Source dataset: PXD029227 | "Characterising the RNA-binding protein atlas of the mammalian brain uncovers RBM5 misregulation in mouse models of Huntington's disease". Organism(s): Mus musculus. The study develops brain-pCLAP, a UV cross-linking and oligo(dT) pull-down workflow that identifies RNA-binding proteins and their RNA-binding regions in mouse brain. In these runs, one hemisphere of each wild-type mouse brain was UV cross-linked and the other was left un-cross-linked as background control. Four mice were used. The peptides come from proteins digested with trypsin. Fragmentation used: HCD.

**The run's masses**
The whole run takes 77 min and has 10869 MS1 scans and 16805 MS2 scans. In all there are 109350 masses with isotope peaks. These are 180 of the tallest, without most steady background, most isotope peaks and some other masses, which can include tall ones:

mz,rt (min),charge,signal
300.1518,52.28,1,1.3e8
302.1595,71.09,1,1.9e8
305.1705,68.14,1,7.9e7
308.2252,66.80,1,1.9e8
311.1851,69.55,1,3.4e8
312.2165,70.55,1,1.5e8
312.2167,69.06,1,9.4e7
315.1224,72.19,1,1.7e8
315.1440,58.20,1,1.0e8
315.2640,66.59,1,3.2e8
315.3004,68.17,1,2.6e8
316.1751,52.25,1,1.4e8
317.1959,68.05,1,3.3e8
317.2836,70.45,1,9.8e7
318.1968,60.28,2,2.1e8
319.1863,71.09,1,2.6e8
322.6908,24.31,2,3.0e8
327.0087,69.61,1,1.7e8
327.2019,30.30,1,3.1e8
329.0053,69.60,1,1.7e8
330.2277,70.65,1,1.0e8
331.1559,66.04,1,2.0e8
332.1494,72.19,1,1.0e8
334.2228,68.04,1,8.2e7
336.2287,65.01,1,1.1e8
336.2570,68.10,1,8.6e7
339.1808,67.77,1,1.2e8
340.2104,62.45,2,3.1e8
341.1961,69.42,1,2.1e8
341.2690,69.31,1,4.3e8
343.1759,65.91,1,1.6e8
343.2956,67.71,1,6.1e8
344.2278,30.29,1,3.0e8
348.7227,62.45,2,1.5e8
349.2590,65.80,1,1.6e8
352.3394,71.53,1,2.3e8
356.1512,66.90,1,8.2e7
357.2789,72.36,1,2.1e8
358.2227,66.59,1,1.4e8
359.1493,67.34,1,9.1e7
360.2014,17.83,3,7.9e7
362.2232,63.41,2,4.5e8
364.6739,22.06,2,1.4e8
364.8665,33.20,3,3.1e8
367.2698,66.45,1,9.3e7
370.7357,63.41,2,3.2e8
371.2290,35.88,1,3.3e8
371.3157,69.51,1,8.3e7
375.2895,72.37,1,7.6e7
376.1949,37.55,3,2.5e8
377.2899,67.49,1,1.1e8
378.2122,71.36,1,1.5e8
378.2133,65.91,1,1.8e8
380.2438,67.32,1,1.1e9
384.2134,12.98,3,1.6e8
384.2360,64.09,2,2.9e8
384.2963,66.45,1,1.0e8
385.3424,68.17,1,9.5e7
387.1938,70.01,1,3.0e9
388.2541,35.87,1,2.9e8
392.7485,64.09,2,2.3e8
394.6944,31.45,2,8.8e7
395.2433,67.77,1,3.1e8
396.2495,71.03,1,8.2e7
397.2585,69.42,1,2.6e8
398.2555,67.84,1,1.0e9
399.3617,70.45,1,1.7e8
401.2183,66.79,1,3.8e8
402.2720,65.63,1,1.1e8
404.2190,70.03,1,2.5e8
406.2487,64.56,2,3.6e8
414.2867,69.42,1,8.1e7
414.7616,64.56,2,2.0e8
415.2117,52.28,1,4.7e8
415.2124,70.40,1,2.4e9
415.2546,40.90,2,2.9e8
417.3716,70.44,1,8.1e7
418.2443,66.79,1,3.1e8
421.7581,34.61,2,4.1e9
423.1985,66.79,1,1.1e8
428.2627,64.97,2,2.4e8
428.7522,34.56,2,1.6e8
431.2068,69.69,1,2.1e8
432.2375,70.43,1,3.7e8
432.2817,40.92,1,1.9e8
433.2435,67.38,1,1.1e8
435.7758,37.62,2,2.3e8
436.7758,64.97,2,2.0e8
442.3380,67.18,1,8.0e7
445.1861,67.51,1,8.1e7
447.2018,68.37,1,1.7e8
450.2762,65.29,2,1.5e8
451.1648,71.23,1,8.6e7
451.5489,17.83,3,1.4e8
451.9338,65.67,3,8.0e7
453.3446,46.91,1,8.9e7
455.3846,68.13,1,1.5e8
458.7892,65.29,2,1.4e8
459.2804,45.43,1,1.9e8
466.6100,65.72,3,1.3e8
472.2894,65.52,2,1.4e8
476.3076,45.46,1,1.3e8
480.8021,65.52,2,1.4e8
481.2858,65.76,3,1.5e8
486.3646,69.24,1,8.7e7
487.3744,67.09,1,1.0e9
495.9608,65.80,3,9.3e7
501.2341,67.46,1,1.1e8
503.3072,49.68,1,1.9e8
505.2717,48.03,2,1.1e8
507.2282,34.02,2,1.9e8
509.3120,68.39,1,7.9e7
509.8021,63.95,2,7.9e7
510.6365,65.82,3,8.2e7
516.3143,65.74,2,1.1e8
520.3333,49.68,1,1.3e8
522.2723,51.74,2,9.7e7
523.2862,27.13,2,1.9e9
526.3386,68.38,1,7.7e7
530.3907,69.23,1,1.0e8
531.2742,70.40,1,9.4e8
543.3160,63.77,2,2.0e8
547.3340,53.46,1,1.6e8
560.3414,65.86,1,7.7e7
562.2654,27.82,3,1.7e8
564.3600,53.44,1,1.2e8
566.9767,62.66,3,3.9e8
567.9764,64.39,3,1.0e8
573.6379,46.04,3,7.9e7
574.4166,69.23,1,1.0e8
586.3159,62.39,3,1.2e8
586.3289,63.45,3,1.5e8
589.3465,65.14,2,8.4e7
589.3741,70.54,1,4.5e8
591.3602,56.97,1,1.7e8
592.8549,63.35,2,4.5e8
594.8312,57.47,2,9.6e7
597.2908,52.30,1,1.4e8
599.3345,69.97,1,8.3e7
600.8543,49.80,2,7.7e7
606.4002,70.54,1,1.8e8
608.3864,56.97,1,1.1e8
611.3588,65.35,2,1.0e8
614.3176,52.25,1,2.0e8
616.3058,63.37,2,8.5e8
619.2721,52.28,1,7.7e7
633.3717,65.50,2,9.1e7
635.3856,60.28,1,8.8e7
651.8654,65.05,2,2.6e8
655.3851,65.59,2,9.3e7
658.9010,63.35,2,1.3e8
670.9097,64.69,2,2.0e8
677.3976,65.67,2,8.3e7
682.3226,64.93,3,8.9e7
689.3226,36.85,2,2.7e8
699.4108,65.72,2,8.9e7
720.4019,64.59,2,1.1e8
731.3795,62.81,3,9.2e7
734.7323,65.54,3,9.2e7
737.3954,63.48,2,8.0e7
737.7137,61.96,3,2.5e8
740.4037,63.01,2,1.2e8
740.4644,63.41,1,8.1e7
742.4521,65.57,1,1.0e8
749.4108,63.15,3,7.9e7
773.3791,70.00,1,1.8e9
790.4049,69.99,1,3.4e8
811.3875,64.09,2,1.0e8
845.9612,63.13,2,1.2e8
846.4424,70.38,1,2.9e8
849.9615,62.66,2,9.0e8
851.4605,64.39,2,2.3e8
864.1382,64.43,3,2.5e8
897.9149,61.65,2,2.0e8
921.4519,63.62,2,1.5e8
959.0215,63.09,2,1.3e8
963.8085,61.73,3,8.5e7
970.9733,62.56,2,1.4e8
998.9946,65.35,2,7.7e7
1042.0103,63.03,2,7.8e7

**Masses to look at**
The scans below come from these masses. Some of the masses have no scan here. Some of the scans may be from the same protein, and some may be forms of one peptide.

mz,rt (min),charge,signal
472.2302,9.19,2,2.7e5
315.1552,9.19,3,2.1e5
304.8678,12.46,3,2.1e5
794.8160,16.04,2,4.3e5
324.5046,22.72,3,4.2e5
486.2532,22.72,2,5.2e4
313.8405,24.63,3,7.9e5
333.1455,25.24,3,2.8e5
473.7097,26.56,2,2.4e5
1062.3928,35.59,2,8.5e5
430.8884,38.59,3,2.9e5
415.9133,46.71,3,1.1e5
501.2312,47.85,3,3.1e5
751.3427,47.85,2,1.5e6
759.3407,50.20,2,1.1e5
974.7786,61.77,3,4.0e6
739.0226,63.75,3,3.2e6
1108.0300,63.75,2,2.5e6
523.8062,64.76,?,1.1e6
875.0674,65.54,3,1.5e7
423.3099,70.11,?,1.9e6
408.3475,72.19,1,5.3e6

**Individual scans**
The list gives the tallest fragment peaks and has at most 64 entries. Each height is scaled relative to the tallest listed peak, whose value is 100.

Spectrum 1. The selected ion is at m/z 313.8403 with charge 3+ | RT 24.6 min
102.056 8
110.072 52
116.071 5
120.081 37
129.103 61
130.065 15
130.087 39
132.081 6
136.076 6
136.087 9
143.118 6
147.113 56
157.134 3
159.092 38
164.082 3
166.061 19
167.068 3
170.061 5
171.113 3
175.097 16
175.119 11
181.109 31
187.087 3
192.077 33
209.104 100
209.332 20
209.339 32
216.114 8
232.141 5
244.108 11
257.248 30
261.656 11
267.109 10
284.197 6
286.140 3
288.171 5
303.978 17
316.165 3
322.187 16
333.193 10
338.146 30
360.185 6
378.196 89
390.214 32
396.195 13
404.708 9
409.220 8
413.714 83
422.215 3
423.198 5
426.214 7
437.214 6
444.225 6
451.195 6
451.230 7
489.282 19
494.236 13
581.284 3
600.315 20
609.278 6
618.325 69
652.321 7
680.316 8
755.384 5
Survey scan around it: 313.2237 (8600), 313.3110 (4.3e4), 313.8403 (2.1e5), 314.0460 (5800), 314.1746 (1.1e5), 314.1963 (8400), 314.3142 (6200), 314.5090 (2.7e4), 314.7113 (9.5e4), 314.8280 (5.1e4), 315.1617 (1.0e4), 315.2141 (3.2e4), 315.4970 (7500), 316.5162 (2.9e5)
Assigned peaks: 147.113 = y1 | 333.193 = y2 | 390.214 = y3 | 489.282 = y4 | 618.325 = y5 | 755.384 = y6 | 378.196 = y6++ | 413.714 = y7++ | 322.187 = b3 | 451.230 = b4 | 129.103 = y1-H2O | 130.087 = y1-NH3 | 316.165 = y2-NH3 | 600.315 = y5-H2O | 404.708 = y7-H2O++ | 157.134 = a2 | 181.109 = internal AH-CO | 209.104 = internal AH | 216.114 = internal GW-CO | 244.108 = internal GW | 267.109 = internal HE | 286.140 = internal EVG | 338.146 = internal AHE | 423.198 = internal HEVG | 437.214 = internal AHEV | 102.056 = E immonium | 110.072 = H immonium | 159.092 = W immonium
Ranking:
1. LAHEVGWK, near certain, 99%

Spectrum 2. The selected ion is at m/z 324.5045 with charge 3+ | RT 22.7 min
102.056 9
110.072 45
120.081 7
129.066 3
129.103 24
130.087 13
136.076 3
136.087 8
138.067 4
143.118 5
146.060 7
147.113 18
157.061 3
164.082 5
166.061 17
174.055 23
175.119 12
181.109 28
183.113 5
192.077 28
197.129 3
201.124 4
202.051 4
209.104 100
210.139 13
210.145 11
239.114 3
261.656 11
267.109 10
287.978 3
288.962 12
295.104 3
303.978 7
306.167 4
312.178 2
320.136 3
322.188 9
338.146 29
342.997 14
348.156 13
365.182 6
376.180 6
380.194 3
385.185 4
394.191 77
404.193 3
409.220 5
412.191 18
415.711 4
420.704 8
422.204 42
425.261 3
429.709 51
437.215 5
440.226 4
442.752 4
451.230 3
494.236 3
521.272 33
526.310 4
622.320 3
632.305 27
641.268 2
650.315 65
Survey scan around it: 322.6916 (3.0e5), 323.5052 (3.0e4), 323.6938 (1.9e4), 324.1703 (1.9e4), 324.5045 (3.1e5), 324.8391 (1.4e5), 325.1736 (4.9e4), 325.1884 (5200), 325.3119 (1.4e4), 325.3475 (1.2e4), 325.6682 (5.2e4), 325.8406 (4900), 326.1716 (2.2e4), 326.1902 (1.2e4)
Relative to scan 1, this peptide measures about 31.99 Da heavier. Shared peaks include that scan's b3, b4 and y1. Moved by the same mass, divided by the ion's charge: scan 1's y2 to 365.182, y3 to 422.204, y4 to 521.272, y5 to 650.315, y6++ to 394.191.
Assigned peaks: 147.113 = y1 | 365.182 = y2 | 422.204 = y3 | 521.272 = y4 | 650.315 = y5 | 394.191 = y6++ | 429.709 = y7++ | 322.188 = b3 | 451.230 = b4 | 129.103 = y1-H2O | 130.087 = y1-NH3 | 348.156 = y2-NH3 | 632.305 = y5-H2O | 385.185 = y6-H2O++ | 420.704 = y7-H2O++ | 404.193 = b7-H2O++ | 181.109 = internal AH-CO | 209.104 = internal AH | 239.114 = internal HE-CO | 267.109 = internal HE | 320.136 = internal AHE-H2O | 338.146 = internal AHE | 437.215 = internal AHEV | 102.056 = E immonium | 110.072 = H immonium
Ranking:
1. LAHEVGW[+31.9898]K, very likely, 90%

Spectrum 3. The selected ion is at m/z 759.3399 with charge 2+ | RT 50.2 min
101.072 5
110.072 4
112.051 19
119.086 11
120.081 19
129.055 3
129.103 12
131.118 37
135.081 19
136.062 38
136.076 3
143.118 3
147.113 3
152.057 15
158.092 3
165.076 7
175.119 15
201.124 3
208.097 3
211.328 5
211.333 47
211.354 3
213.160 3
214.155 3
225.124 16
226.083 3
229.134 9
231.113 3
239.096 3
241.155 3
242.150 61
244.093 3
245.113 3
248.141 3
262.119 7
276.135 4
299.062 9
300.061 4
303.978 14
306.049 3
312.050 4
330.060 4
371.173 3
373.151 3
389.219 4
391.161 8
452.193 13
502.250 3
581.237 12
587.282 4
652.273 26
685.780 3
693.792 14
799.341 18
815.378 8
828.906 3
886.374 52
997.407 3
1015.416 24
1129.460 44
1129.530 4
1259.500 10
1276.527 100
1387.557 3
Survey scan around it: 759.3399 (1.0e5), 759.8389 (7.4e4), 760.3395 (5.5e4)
Assigned peaks: 175.119 = y1 | 452.193 = y3 | 581.237 = y4 | 652.273 = y5 | 799.341 = y6 | 886.374 = y7 | 1015.416 = y8 | 1129.460 = y9 | 1276.527 = y10 | 242.150 = b2 | 389.219 = b3 | 158.092 = y1-NH3 | 997.407 = y8-H2O | 1259.500 = y10-NH3 | 1387.557 = y11-NH3 | 693.792 = y11-H2O++ | 225.124 = b2-NH3 | 214.155 = a2 | 226.083 = internal NE-H2O | 244.093 = internal NE | 248.141 = internal QF-CO | 262.119 = internal FN | 276.135 = internal QF | 373.151 = internal FNE-H2O | 391.161 = internal FNE | 101.072 = Q immonium | 120.081 = F immonium
Ranking:
1. IQFNESFAEM[+31.9898]NR, very likely, 85%
2. another sequence or form, long shot, 15%

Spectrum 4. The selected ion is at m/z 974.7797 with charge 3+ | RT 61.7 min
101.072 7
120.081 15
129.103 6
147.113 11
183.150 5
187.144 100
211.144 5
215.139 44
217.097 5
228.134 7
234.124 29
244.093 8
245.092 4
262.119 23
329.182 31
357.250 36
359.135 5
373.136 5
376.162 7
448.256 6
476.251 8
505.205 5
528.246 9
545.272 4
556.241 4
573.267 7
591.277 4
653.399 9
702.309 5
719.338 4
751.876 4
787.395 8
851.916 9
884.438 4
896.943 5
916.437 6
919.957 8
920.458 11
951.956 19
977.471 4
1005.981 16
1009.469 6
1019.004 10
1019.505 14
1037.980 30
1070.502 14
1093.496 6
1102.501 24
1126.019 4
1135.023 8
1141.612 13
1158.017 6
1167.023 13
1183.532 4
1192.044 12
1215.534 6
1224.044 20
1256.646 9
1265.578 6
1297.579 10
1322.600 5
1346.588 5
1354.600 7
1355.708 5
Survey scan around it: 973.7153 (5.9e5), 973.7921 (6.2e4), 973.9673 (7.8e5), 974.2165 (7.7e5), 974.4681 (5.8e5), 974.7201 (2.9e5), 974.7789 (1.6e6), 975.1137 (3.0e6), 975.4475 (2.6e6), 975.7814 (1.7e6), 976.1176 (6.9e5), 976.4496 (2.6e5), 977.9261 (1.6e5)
Assigned peaks: 147.113 = y1 | 357.250 = y3 | 653.399 = y6 | 1141.612 = y9 | 1256.646 = y10 | 1355.708 = y11 | 751.876 = y12++ | 787.395 = y13++ | 851.916 = y14++ | 916.437 = y15++ | 951.956 = y16++ | 1009.469 = y17++ | 1037.980 = y18++ | 1102.501 = y19++ | 1167.023 = y20++ | 1224.044 = y21++ | 1297.579 = y22++ | 1354.600 = y23++ | 215.139 = b2 | 329.182 = b3 | 476.251 = b4 | 719.338 = b6 | 129.103 = y1-H2O | 884.438 = y15-CH4SO++ | 919.957 = y16-CH4SO++ | 977.471 = y17-CH4SO++ | 1005.981 = y18-CH4SO++ | 1070.502 = y19-CH4SO++ | 1093.496 = y19-H2O++ | 1135.023 = y20-CH4SO++ | 1158.017 = y20-H2O++ | 1192.044 = y21-CH4SO++ | 1215.534 = y21-NH3++ | 1265.578 = y22-CH4SO++ | 1322.600 = y23-CH4SO++ | 573.267 = b5-NH3 | 702.309 = b6-NH3 | 187.144 = a2 | 448.256 = a4 | 183.150 = internal PL-CO | 211.144 = internal PL | 228.134 = internal LN | 234.124 = internal NF-CO | 244.093 = internal NE | 262.119 = internal NF | 373.136 = internal NEE | 376.162 = internal NFN | 505.205 = internal NFNE | 101.072 = Q immonium | 120.081 = F immonium | 920.458 = y16-CH4SO++ isotope
Ranking:
1. TLNFNEEGDAEEAM[+15.9949]VDNW[+31.9898]RPAQPLK, very likely, 85%
2. another sequence or form, long shot, 15%

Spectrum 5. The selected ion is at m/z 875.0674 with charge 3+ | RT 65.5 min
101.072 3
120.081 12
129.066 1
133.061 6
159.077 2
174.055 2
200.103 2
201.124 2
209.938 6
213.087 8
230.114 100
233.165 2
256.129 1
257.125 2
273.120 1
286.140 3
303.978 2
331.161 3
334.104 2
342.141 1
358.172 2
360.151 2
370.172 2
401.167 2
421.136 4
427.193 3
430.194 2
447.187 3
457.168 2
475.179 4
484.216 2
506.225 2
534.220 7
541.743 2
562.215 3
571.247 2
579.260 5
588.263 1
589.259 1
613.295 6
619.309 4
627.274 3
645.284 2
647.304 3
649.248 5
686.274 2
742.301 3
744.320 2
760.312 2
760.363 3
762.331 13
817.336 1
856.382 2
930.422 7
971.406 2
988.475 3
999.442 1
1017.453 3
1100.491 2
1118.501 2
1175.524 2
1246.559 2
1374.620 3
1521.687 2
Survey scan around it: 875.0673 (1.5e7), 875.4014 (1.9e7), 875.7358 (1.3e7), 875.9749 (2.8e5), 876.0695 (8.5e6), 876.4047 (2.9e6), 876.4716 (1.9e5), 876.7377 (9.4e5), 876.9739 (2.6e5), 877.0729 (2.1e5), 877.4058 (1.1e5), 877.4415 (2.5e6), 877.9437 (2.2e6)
Assigned peaks: none
Ranking: no peptide assigned

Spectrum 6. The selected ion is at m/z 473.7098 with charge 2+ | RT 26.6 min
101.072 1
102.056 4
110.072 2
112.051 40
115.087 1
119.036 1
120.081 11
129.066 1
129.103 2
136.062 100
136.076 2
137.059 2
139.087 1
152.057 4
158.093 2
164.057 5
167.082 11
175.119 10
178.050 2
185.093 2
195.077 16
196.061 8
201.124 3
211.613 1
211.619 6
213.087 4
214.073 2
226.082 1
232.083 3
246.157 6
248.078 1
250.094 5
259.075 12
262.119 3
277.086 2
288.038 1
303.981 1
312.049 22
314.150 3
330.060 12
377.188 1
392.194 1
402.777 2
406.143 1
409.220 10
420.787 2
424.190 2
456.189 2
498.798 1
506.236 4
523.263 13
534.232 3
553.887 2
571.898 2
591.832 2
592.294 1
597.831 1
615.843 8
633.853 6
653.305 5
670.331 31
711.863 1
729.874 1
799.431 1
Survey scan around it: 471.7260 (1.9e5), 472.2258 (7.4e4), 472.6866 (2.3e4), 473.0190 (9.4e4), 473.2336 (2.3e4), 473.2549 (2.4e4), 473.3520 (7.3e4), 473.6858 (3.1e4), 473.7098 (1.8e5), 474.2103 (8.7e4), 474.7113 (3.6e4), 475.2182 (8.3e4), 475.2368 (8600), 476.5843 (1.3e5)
Assigned peaks: 175.119 = y1 | 246.157 = y2 | 409.220 = y3 | 523.263 = y4 | 670.331 = y5 | 277.086 = b2 | 158.093 = y1-NH3 | 392.194 = y3-NH3 | 506.236 = y4-NH3 | 653.305 = y5-NH3 | 213.087 = b2-CH4SO | 259.075 = b2-H2O | 406.143 = b3-H2O | 102.056 = a1 | 120.081 = F immonium | 136.076 = Y immonium
Ranking:
1. EM[+15.9949]FNYAR, near certain, 99%

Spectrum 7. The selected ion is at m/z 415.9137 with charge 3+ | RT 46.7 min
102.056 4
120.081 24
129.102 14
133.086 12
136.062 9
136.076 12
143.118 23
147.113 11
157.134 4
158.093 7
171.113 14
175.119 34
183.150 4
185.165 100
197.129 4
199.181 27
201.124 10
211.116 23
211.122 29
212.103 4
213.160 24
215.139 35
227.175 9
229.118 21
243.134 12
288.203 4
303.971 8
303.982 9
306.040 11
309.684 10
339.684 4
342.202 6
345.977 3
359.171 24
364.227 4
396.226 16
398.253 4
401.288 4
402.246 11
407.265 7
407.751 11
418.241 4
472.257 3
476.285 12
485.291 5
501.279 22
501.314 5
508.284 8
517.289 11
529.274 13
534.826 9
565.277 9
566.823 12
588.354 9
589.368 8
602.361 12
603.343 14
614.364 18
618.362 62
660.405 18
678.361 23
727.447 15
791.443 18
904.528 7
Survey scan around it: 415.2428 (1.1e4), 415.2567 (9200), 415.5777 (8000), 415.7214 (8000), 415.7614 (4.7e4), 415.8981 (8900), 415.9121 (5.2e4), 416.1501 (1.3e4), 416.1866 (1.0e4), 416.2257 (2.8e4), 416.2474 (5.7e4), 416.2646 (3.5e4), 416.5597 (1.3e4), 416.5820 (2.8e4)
Assigned peaks: 175.119 = y1 | 418.241 = y3 | 565.277 = y4 | 678.361 = y5 | 339.684 = y5++ | 791.443 = y6 | 396.226 = y6++ | 904.528 = y7 | 517.289 = y8++ | 566.823 = y9++ | 213.160 = b2 | 342.202 = b3 | 158.093 = y1-NH3 | 501.279 = y4-CH4SO | 614.364 = y5-CH4SO | 727.447 = y6-CH4SO | 364.227 = y6-CH4SO++ | 485.291 = y8-CH4SO++ | 508.284 = y8-H2O++ | 534.826 = y9-CH4SO++ | 185.165 = a2 | 102.056 = E immonium
Ranking:
1. IVEILLM[+15.9949]KDR, near certain, 99%

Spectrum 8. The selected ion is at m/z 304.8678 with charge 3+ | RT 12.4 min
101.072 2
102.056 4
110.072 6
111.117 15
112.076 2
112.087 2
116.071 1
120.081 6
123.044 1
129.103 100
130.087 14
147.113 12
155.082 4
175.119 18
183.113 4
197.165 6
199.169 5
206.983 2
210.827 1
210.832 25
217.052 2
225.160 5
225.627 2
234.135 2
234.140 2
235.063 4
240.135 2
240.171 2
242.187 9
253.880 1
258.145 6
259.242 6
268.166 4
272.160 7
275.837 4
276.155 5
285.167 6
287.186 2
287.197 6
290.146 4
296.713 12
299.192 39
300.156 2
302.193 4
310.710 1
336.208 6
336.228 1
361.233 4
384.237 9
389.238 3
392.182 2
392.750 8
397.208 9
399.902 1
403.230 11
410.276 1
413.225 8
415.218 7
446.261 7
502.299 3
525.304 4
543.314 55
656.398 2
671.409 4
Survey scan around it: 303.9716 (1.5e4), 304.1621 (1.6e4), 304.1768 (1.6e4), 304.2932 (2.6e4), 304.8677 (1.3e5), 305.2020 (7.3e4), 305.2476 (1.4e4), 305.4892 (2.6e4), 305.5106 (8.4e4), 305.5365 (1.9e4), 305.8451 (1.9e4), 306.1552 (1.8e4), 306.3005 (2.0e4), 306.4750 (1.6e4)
Assigned peaks: 147.113 = y1 | 276.155 = y2 | 389.238 = y3 | 446.261 = y4 | 543.314 = y5 | 272.160 = y5++ | 671.409 = y6 | 336.208 = y6++ | 392.750 = y7++ | 242.187 = b2 | 129.103 = y1-H2O | 130.087 = y1-NH3 | 258.145 = y2-H2O | 525.304 = y5-H2O | 384.237 = y7-NH3++ | 225.160 = b2-NH3 | 310.710 = b6-NH3++ | 299.192 = precursor-NH3+++ | 268.166 = internal PGL | 300.156 = internal GLE | 397.208 = internal PGLE | 102.056 = E immonium
Ranking:
1. KLKPGLEK, near certain, 99%

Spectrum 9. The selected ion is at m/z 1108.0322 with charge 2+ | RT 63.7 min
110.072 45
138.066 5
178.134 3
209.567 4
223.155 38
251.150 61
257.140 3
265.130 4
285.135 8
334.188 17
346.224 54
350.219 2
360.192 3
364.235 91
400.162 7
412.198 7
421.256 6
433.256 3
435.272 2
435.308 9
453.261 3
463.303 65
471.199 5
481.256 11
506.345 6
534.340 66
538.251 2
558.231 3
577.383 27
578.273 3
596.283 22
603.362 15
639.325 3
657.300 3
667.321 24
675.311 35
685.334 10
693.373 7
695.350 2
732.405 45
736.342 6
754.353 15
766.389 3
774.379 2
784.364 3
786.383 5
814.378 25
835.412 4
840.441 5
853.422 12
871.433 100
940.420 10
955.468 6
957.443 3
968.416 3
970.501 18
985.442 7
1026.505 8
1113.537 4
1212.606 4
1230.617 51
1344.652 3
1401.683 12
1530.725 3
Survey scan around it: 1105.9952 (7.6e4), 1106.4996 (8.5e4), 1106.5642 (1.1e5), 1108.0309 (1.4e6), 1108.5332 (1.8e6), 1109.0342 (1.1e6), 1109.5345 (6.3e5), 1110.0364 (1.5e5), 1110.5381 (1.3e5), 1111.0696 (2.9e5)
Assigned peaks: 538.251 = y5 | 675.311 = y6 | 774.379 = y7 | 871.433 = y8 | 970.501 = y9 | 1230.617 = y11 | 1344.652 = y12 | 1401.683 = y13 | 1530.725 = y14 | 251.150 = b2 | 364.235 = b3 | 463.303 = b4 | 534.340 = b5 | 685.334 = b6 | 814.378 = b7 | 985.442 = b9 | 657.300 = y6-H2O | 853.422 = y8-H2O | 1212.606 = y11-H2O | 346.224 = b3-H2O | 667.321 = b6-H2O | 968.416 = b9-NH3 | 223.155 = a2 | 435.308 = a4 | 506.345 = a5 | 786.383 = a7 | 957.443 = a9 | 257.140 = internal HF-CO | 285.135 = internal HF | 334.188 = internal PVH | 360.192 = internal PYV | 400.162 = internal HFD | 433.256 = internal VPVH | 471.199 = internal HFDA | 481.256 = internal PVHF | 596.283 = internal PVHFD | 693.373 = internal PYVPVH | 110.072 = H immonium
Ranking:
1. HIIVAC[+47.9847]EGNPYVPVHFDASV, very likely, 90%

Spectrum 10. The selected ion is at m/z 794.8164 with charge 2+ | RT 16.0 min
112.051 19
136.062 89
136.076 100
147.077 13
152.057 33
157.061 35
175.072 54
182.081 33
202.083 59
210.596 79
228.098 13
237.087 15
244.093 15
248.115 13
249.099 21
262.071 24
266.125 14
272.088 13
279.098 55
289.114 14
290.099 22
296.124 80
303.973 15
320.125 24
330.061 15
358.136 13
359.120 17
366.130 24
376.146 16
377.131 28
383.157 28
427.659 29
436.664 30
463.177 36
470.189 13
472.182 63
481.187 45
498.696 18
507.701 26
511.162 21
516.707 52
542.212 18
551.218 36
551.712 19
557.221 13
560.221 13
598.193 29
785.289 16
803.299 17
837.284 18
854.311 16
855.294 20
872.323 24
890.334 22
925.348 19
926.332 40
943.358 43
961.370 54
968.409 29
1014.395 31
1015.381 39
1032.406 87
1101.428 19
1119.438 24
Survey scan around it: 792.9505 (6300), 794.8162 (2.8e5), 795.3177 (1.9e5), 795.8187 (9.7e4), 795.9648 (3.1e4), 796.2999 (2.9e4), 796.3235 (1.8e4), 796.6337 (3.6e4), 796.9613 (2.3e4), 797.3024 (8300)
Assigned peaks: 182.081 = y1 | 296.124 = y2 | 383.157 = y3 | 470.189 = y4 | 557.221 = y5 | 266.125 = b2 | 803.299 = b7 | 890.334 = b8 | 961.370 = b9 | 481.187 = b9++ | 1032.406 = b10 | 516.707 = b10++ | 1119.438 = b11 | 560.221 = b11++ | 279.098 = y2-NH3 | 366.130 = y3-NH3 | 248.115 = b2-H2O | 249.099 = b2-NH3 | 511.162 = b4-NH3 | 598.193 = b5-NH3 | 785.289 = b7-H2O | 872.323 = b8-H2O | 436.664 = b8-H2O++ | 943.358 = b9-H2O | 472.182 = b9-H2O++ | 968.409 = b10-CH4SO | 1014.395 = b10-H2O | 1015.381 = b10-NH3 | 507.701 = b10-H2O++ | 1101.428 = b11-H2O | 551.218 = b11-H2O++ | 551.712 = b11-NH3++ | 147.077 = internal SS-CO | 157.061 = internal SS-H2O | 175.072 = internal SS | 202.083 = internal SN | 272.088 = internal DSS-H2O | 289.114 = internal SSN | 290.099 = internal DSS | 376.146 = internal SSSN | 136.076 = Y immonium
Ranking:
1. QHM[+15.9949]DSSTSAASSSNY, near certain, 99%

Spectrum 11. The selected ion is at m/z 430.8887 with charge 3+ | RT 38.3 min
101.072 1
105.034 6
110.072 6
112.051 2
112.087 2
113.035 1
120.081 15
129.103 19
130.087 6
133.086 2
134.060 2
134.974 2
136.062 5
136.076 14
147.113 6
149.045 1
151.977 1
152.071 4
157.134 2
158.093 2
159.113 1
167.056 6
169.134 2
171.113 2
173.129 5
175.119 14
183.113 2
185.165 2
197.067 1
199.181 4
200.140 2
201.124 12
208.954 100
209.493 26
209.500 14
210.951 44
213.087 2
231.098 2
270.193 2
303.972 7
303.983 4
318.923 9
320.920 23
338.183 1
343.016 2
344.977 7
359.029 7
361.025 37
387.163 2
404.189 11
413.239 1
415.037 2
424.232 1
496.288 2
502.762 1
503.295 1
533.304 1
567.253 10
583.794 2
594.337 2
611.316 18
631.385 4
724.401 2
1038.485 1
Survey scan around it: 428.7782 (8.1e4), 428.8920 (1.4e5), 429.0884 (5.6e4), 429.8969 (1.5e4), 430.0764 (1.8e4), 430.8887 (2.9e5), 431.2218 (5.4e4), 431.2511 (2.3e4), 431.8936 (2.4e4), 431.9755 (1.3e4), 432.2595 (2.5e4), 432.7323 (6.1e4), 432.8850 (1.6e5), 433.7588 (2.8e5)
Assigned peaks: 175.119 = y1 | 404.189 = y3 | 567.253 = y4 | 270.193 = b2 | 496.288 = b4 | 611.316 = b5 | 724.401 = b6 | 158.093 = y1-NH3 | 387.163 = y3-NH3 | 112.087 = R-NH3 immonium | 136.076 = Y immonium
Ranking:
1. RLPEDLYNDR, very likely, 90%

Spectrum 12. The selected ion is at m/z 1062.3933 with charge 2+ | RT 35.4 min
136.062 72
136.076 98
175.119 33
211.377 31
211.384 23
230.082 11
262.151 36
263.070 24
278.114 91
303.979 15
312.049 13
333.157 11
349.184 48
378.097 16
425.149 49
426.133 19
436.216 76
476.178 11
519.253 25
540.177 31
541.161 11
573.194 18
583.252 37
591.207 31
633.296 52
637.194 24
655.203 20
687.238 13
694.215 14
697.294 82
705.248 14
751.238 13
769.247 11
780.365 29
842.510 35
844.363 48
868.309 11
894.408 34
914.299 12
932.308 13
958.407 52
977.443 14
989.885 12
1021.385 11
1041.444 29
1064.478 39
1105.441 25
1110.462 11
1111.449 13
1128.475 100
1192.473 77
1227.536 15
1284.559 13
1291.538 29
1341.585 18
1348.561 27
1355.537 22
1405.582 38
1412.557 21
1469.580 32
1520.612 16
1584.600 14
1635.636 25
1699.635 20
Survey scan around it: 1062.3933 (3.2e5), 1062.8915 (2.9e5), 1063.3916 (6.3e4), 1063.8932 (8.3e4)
Assigned peaks: 175.119 = y1 | 262.151 = y2 | 349.184 = y3 | 436.216 = y4 | 1105.441 = y9 | 1192.473 = y10 | 1355.537 = y11 | 1412.557 = y12 | 1469.580 = y13 | 1584.600 = y14 | 1699.635 = y15 | 278.114 = b3 | 425.149 = b4 | 540.177 = b5 | 655.203 = b6 | 769.247 = b8 | 932.308 = b9 | 476.178 = b5-CH4SO | 591.207 = b6-CH4SO | 637.194 = b6-H2O | 694.215 = b7-H2O | 705.248 = b8-CH4SO | 751.238 = b8-H2O | 868.309 = b9-CH4SO | 914.299 = b9-H2O | 263.070 = internal M[+15.9949]D | 378.097 = internal M[+15.9949]DD | 426.133 = internal YM[+15.9949]D | 541.161 = internal YM[+15.9949]DD | 136.076 = Y immonium
Ranking:
1. GGYM[+15.9949]DDGGYSM[+31.9898]NFNMSSSR, likely, 65%
2. GGYM[+15.9949]DDGGYSMNFNM[+31.9898]SSSR, long shot, 25%

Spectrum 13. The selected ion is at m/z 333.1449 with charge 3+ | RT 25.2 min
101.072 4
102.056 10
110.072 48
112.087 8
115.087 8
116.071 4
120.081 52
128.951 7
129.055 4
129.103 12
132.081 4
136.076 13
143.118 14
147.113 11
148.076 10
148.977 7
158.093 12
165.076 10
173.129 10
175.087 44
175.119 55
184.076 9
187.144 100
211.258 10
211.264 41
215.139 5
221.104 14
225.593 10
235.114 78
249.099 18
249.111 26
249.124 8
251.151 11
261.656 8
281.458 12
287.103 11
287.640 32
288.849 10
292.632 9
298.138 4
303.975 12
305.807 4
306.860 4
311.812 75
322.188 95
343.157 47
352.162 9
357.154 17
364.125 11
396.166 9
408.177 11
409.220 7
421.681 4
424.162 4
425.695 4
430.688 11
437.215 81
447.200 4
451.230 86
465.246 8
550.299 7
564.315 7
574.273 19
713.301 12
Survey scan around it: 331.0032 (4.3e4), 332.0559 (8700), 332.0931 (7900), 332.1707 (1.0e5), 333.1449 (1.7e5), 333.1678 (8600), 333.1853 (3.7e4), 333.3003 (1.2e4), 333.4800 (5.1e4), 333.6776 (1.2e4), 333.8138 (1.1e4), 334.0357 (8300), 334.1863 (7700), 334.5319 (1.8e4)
Assigned peaks: 175.119 = y1 | 322.188 = y2 | 437.215 = y3 | 574.273 = y4 | 287.640 = y4++ | 352.162 = y5++ | 425.695 = y6++ | 158.093 = y1-NH3 | 343.157 = y5-H2O++ | 311.812 = precursor-CH4SO+++ | 102.056 = E immonium | 110.072 = H immonium | 112.087 = R-NH3 immonium | 120.081 = F immonium
Ranking:
1. M[+15.9949]FEHDFR, near certain, 99%

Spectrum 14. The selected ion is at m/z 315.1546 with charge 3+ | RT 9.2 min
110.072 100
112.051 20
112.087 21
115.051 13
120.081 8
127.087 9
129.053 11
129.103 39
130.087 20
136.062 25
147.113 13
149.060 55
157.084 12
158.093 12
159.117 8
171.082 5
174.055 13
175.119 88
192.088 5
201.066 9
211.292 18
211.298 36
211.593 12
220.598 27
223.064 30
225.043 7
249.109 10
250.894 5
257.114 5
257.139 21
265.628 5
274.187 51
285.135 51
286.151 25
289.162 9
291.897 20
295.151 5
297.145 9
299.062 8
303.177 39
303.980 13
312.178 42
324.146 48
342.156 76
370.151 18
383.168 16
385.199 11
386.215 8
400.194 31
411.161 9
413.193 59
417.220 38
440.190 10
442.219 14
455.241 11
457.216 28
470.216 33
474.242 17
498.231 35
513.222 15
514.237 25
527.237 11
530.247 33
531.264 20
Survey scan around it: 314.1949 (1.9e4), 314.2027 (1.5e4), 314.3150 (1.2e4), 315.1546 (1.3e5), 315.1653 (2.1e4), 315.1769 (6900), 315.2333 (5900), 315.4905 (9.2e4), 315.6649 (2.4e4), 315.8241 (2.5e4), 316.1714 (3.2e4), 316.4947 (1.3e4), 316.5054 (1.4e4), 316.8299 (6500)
Assigned peaks: 175.119 = y1 | 303.177 = y2 | 417.220 = y3 | 474.242 = y4 | 531.264 = y5 | 285.135 = b2 | 342.156 = b3 | 413.193 = b4 | 470.216 = b5 | 527.237 = b6 | 158.093 = y1-NH3 | 286.151 = y2-NH3 | 400.194 = y3-NH3 | 457.216 = y4-NH3 | 514.237 = y5-NH3 | 324.146 = b3-H2O | 257.139 = a2 | 385.199 = a4 | 442.219 = a5 | 115.051 = internal GG | 110.072 = H immonium | 112.087 = R-NH3 immonium | 120.081 = F immonium
Ranking:
1. HFGAGGNQR, near certain, 99%

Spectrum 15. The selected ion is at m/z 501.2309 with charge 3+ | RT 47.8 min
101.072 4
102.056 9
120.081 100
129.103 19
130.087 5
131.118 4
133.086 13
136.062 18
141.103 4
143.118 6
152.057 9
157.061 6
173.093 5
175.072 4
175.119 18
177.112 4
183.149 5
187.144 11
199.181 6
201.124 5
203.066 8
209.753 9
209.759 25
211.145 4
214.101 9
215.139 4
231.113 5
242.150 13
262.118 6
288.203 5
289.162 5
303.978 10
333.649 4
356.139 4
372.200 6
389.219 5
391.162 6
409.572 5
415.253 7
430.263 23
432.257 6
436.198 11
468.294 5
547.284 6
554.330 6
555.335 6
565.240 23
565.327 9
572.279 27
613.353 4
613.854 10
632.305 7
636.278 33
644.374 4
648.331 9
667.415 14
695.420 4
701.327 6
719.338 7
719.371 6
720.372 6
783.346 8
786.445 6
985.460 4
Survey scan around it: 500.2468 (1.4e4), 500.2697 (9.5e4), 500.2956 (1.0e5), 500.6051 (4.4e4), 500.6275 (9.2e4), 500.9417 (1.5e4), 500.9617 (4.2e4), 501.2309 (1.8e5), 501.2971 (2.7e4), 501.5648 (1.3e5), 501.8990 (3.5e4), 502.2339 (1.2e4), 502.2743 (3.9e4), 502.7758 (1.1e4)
Compared with scan 3, the neutral mass is about 15.99 Da lighter. Shared peaks include scan 3's b2, b3 and y1. Moved by the same mass: scan 3's y3 to 436.198, y4 to 565.240, y5 to 636.278, y6 to 783.346.
Assigned peaks: 175.119 = y1 | 289.162 = y2 | 436.198 = y3 | 565.240 = y4 | 636.278 = y5 | 783.346 = y6 | 242.150 = b2 | 389.219 = b3 | 632.305 = b5 | 719.338 = b6 | 372.200 = y3-CH4SO | 572.279 = y5-CH4SO | 701.327 = b6-H2O | 391.162 = internal FNE | 101.072 = Q immonium | 102.056 = E immonium | 120.081 = F immonium
Ranking:
1. IQFNESFAEM[+15.9949]NR, near certain, 99%
Apparently also in the isolation window: SGKAPILIATDVASR (3+), giving 432.257 = y4 | 547.284 = y5 | 554.330 = b6 | 648.331 = y6 | 667.415 = b7 | 719.371 = y7

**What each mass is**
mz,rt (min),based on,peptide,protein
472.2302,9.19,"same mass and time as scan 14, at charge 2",HFGAGGNQR,Vps35
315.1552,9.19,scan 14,HFGAGGNQR,Vps35
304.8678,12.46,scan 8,KLKPGLEK,Cnp
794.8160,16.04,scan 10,QHM[+15.9949]DSSTSAASSSNY,"RNASE1 of Bos taurus, a contaminant"
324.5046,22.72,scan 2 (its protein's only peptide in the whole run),LAHEVGW[+31.9898]K,Rpl13a (rests on one peptide)
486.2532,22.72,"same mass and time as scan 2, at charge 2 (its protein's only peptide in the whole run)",LAHEVGW[+31.9898]K,Rpl13a (rests on one peptide)
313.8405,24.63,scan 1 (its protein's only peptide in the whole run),LAHEVGWK,Rpl13a (rests on one peptide)
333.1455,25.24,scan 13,M[+15.9949]FEHDFR,Vcan
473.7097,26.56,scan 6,EM[+15.9949]FNYAR,Psmc6
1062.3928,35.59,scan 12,GGYM[+15.9949]DDGGYSM[+31.9898]NFNMSSSR (site uncertain),Rbmxl1
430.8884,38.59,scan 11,RLPEDLYNDR,Uqcrb
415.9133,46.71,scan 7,IVEILLM[+15.9949]KDR,Rbmxl1
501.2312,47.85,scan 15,IQFNESFAEM[+15.9949]NR,Cox4i1
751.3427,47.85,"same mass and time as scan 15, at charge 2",IQFNESFAEM[+15.9949]NR,Cox4i1
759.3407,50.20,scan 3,IQFNESFAEM[+31.9898]NR,Cox4i1
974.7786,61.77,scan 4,TLNFNEEGDAEEAM[+15.9949]VDNW[+31.9898]RPAQPLK,Ca2
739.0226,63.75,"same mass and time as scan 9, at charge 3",HIIVAC[+47.9847]EGNPYVPVHFDASV,"RNASE1 of Bos taurus, a contaminant"
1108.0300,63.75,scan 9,HIIVAC[+47.9847]EGNPYVPVHFDASV,"RNASE1 of Bos taurus, a contaminant"
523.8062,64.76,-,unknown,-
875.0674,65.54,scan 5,unknown,-
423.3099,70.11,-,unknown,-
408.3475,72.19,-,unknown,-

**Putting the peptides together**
- Scans 7 and 12: 2 peptides of RNA binding motif protein, X-linked-like-1 (Rbmxl1, Q91VM5). These scans cover residues 34-43 and 123-141 of its 388 residues.
- Scans 9 and 10: 2 peptides of Ribonuclease pancreatic (RNASE1, P61823, Bos taurus), a common contaminant. These scans cover residues 37-51 and 131-150 of its 150 residues.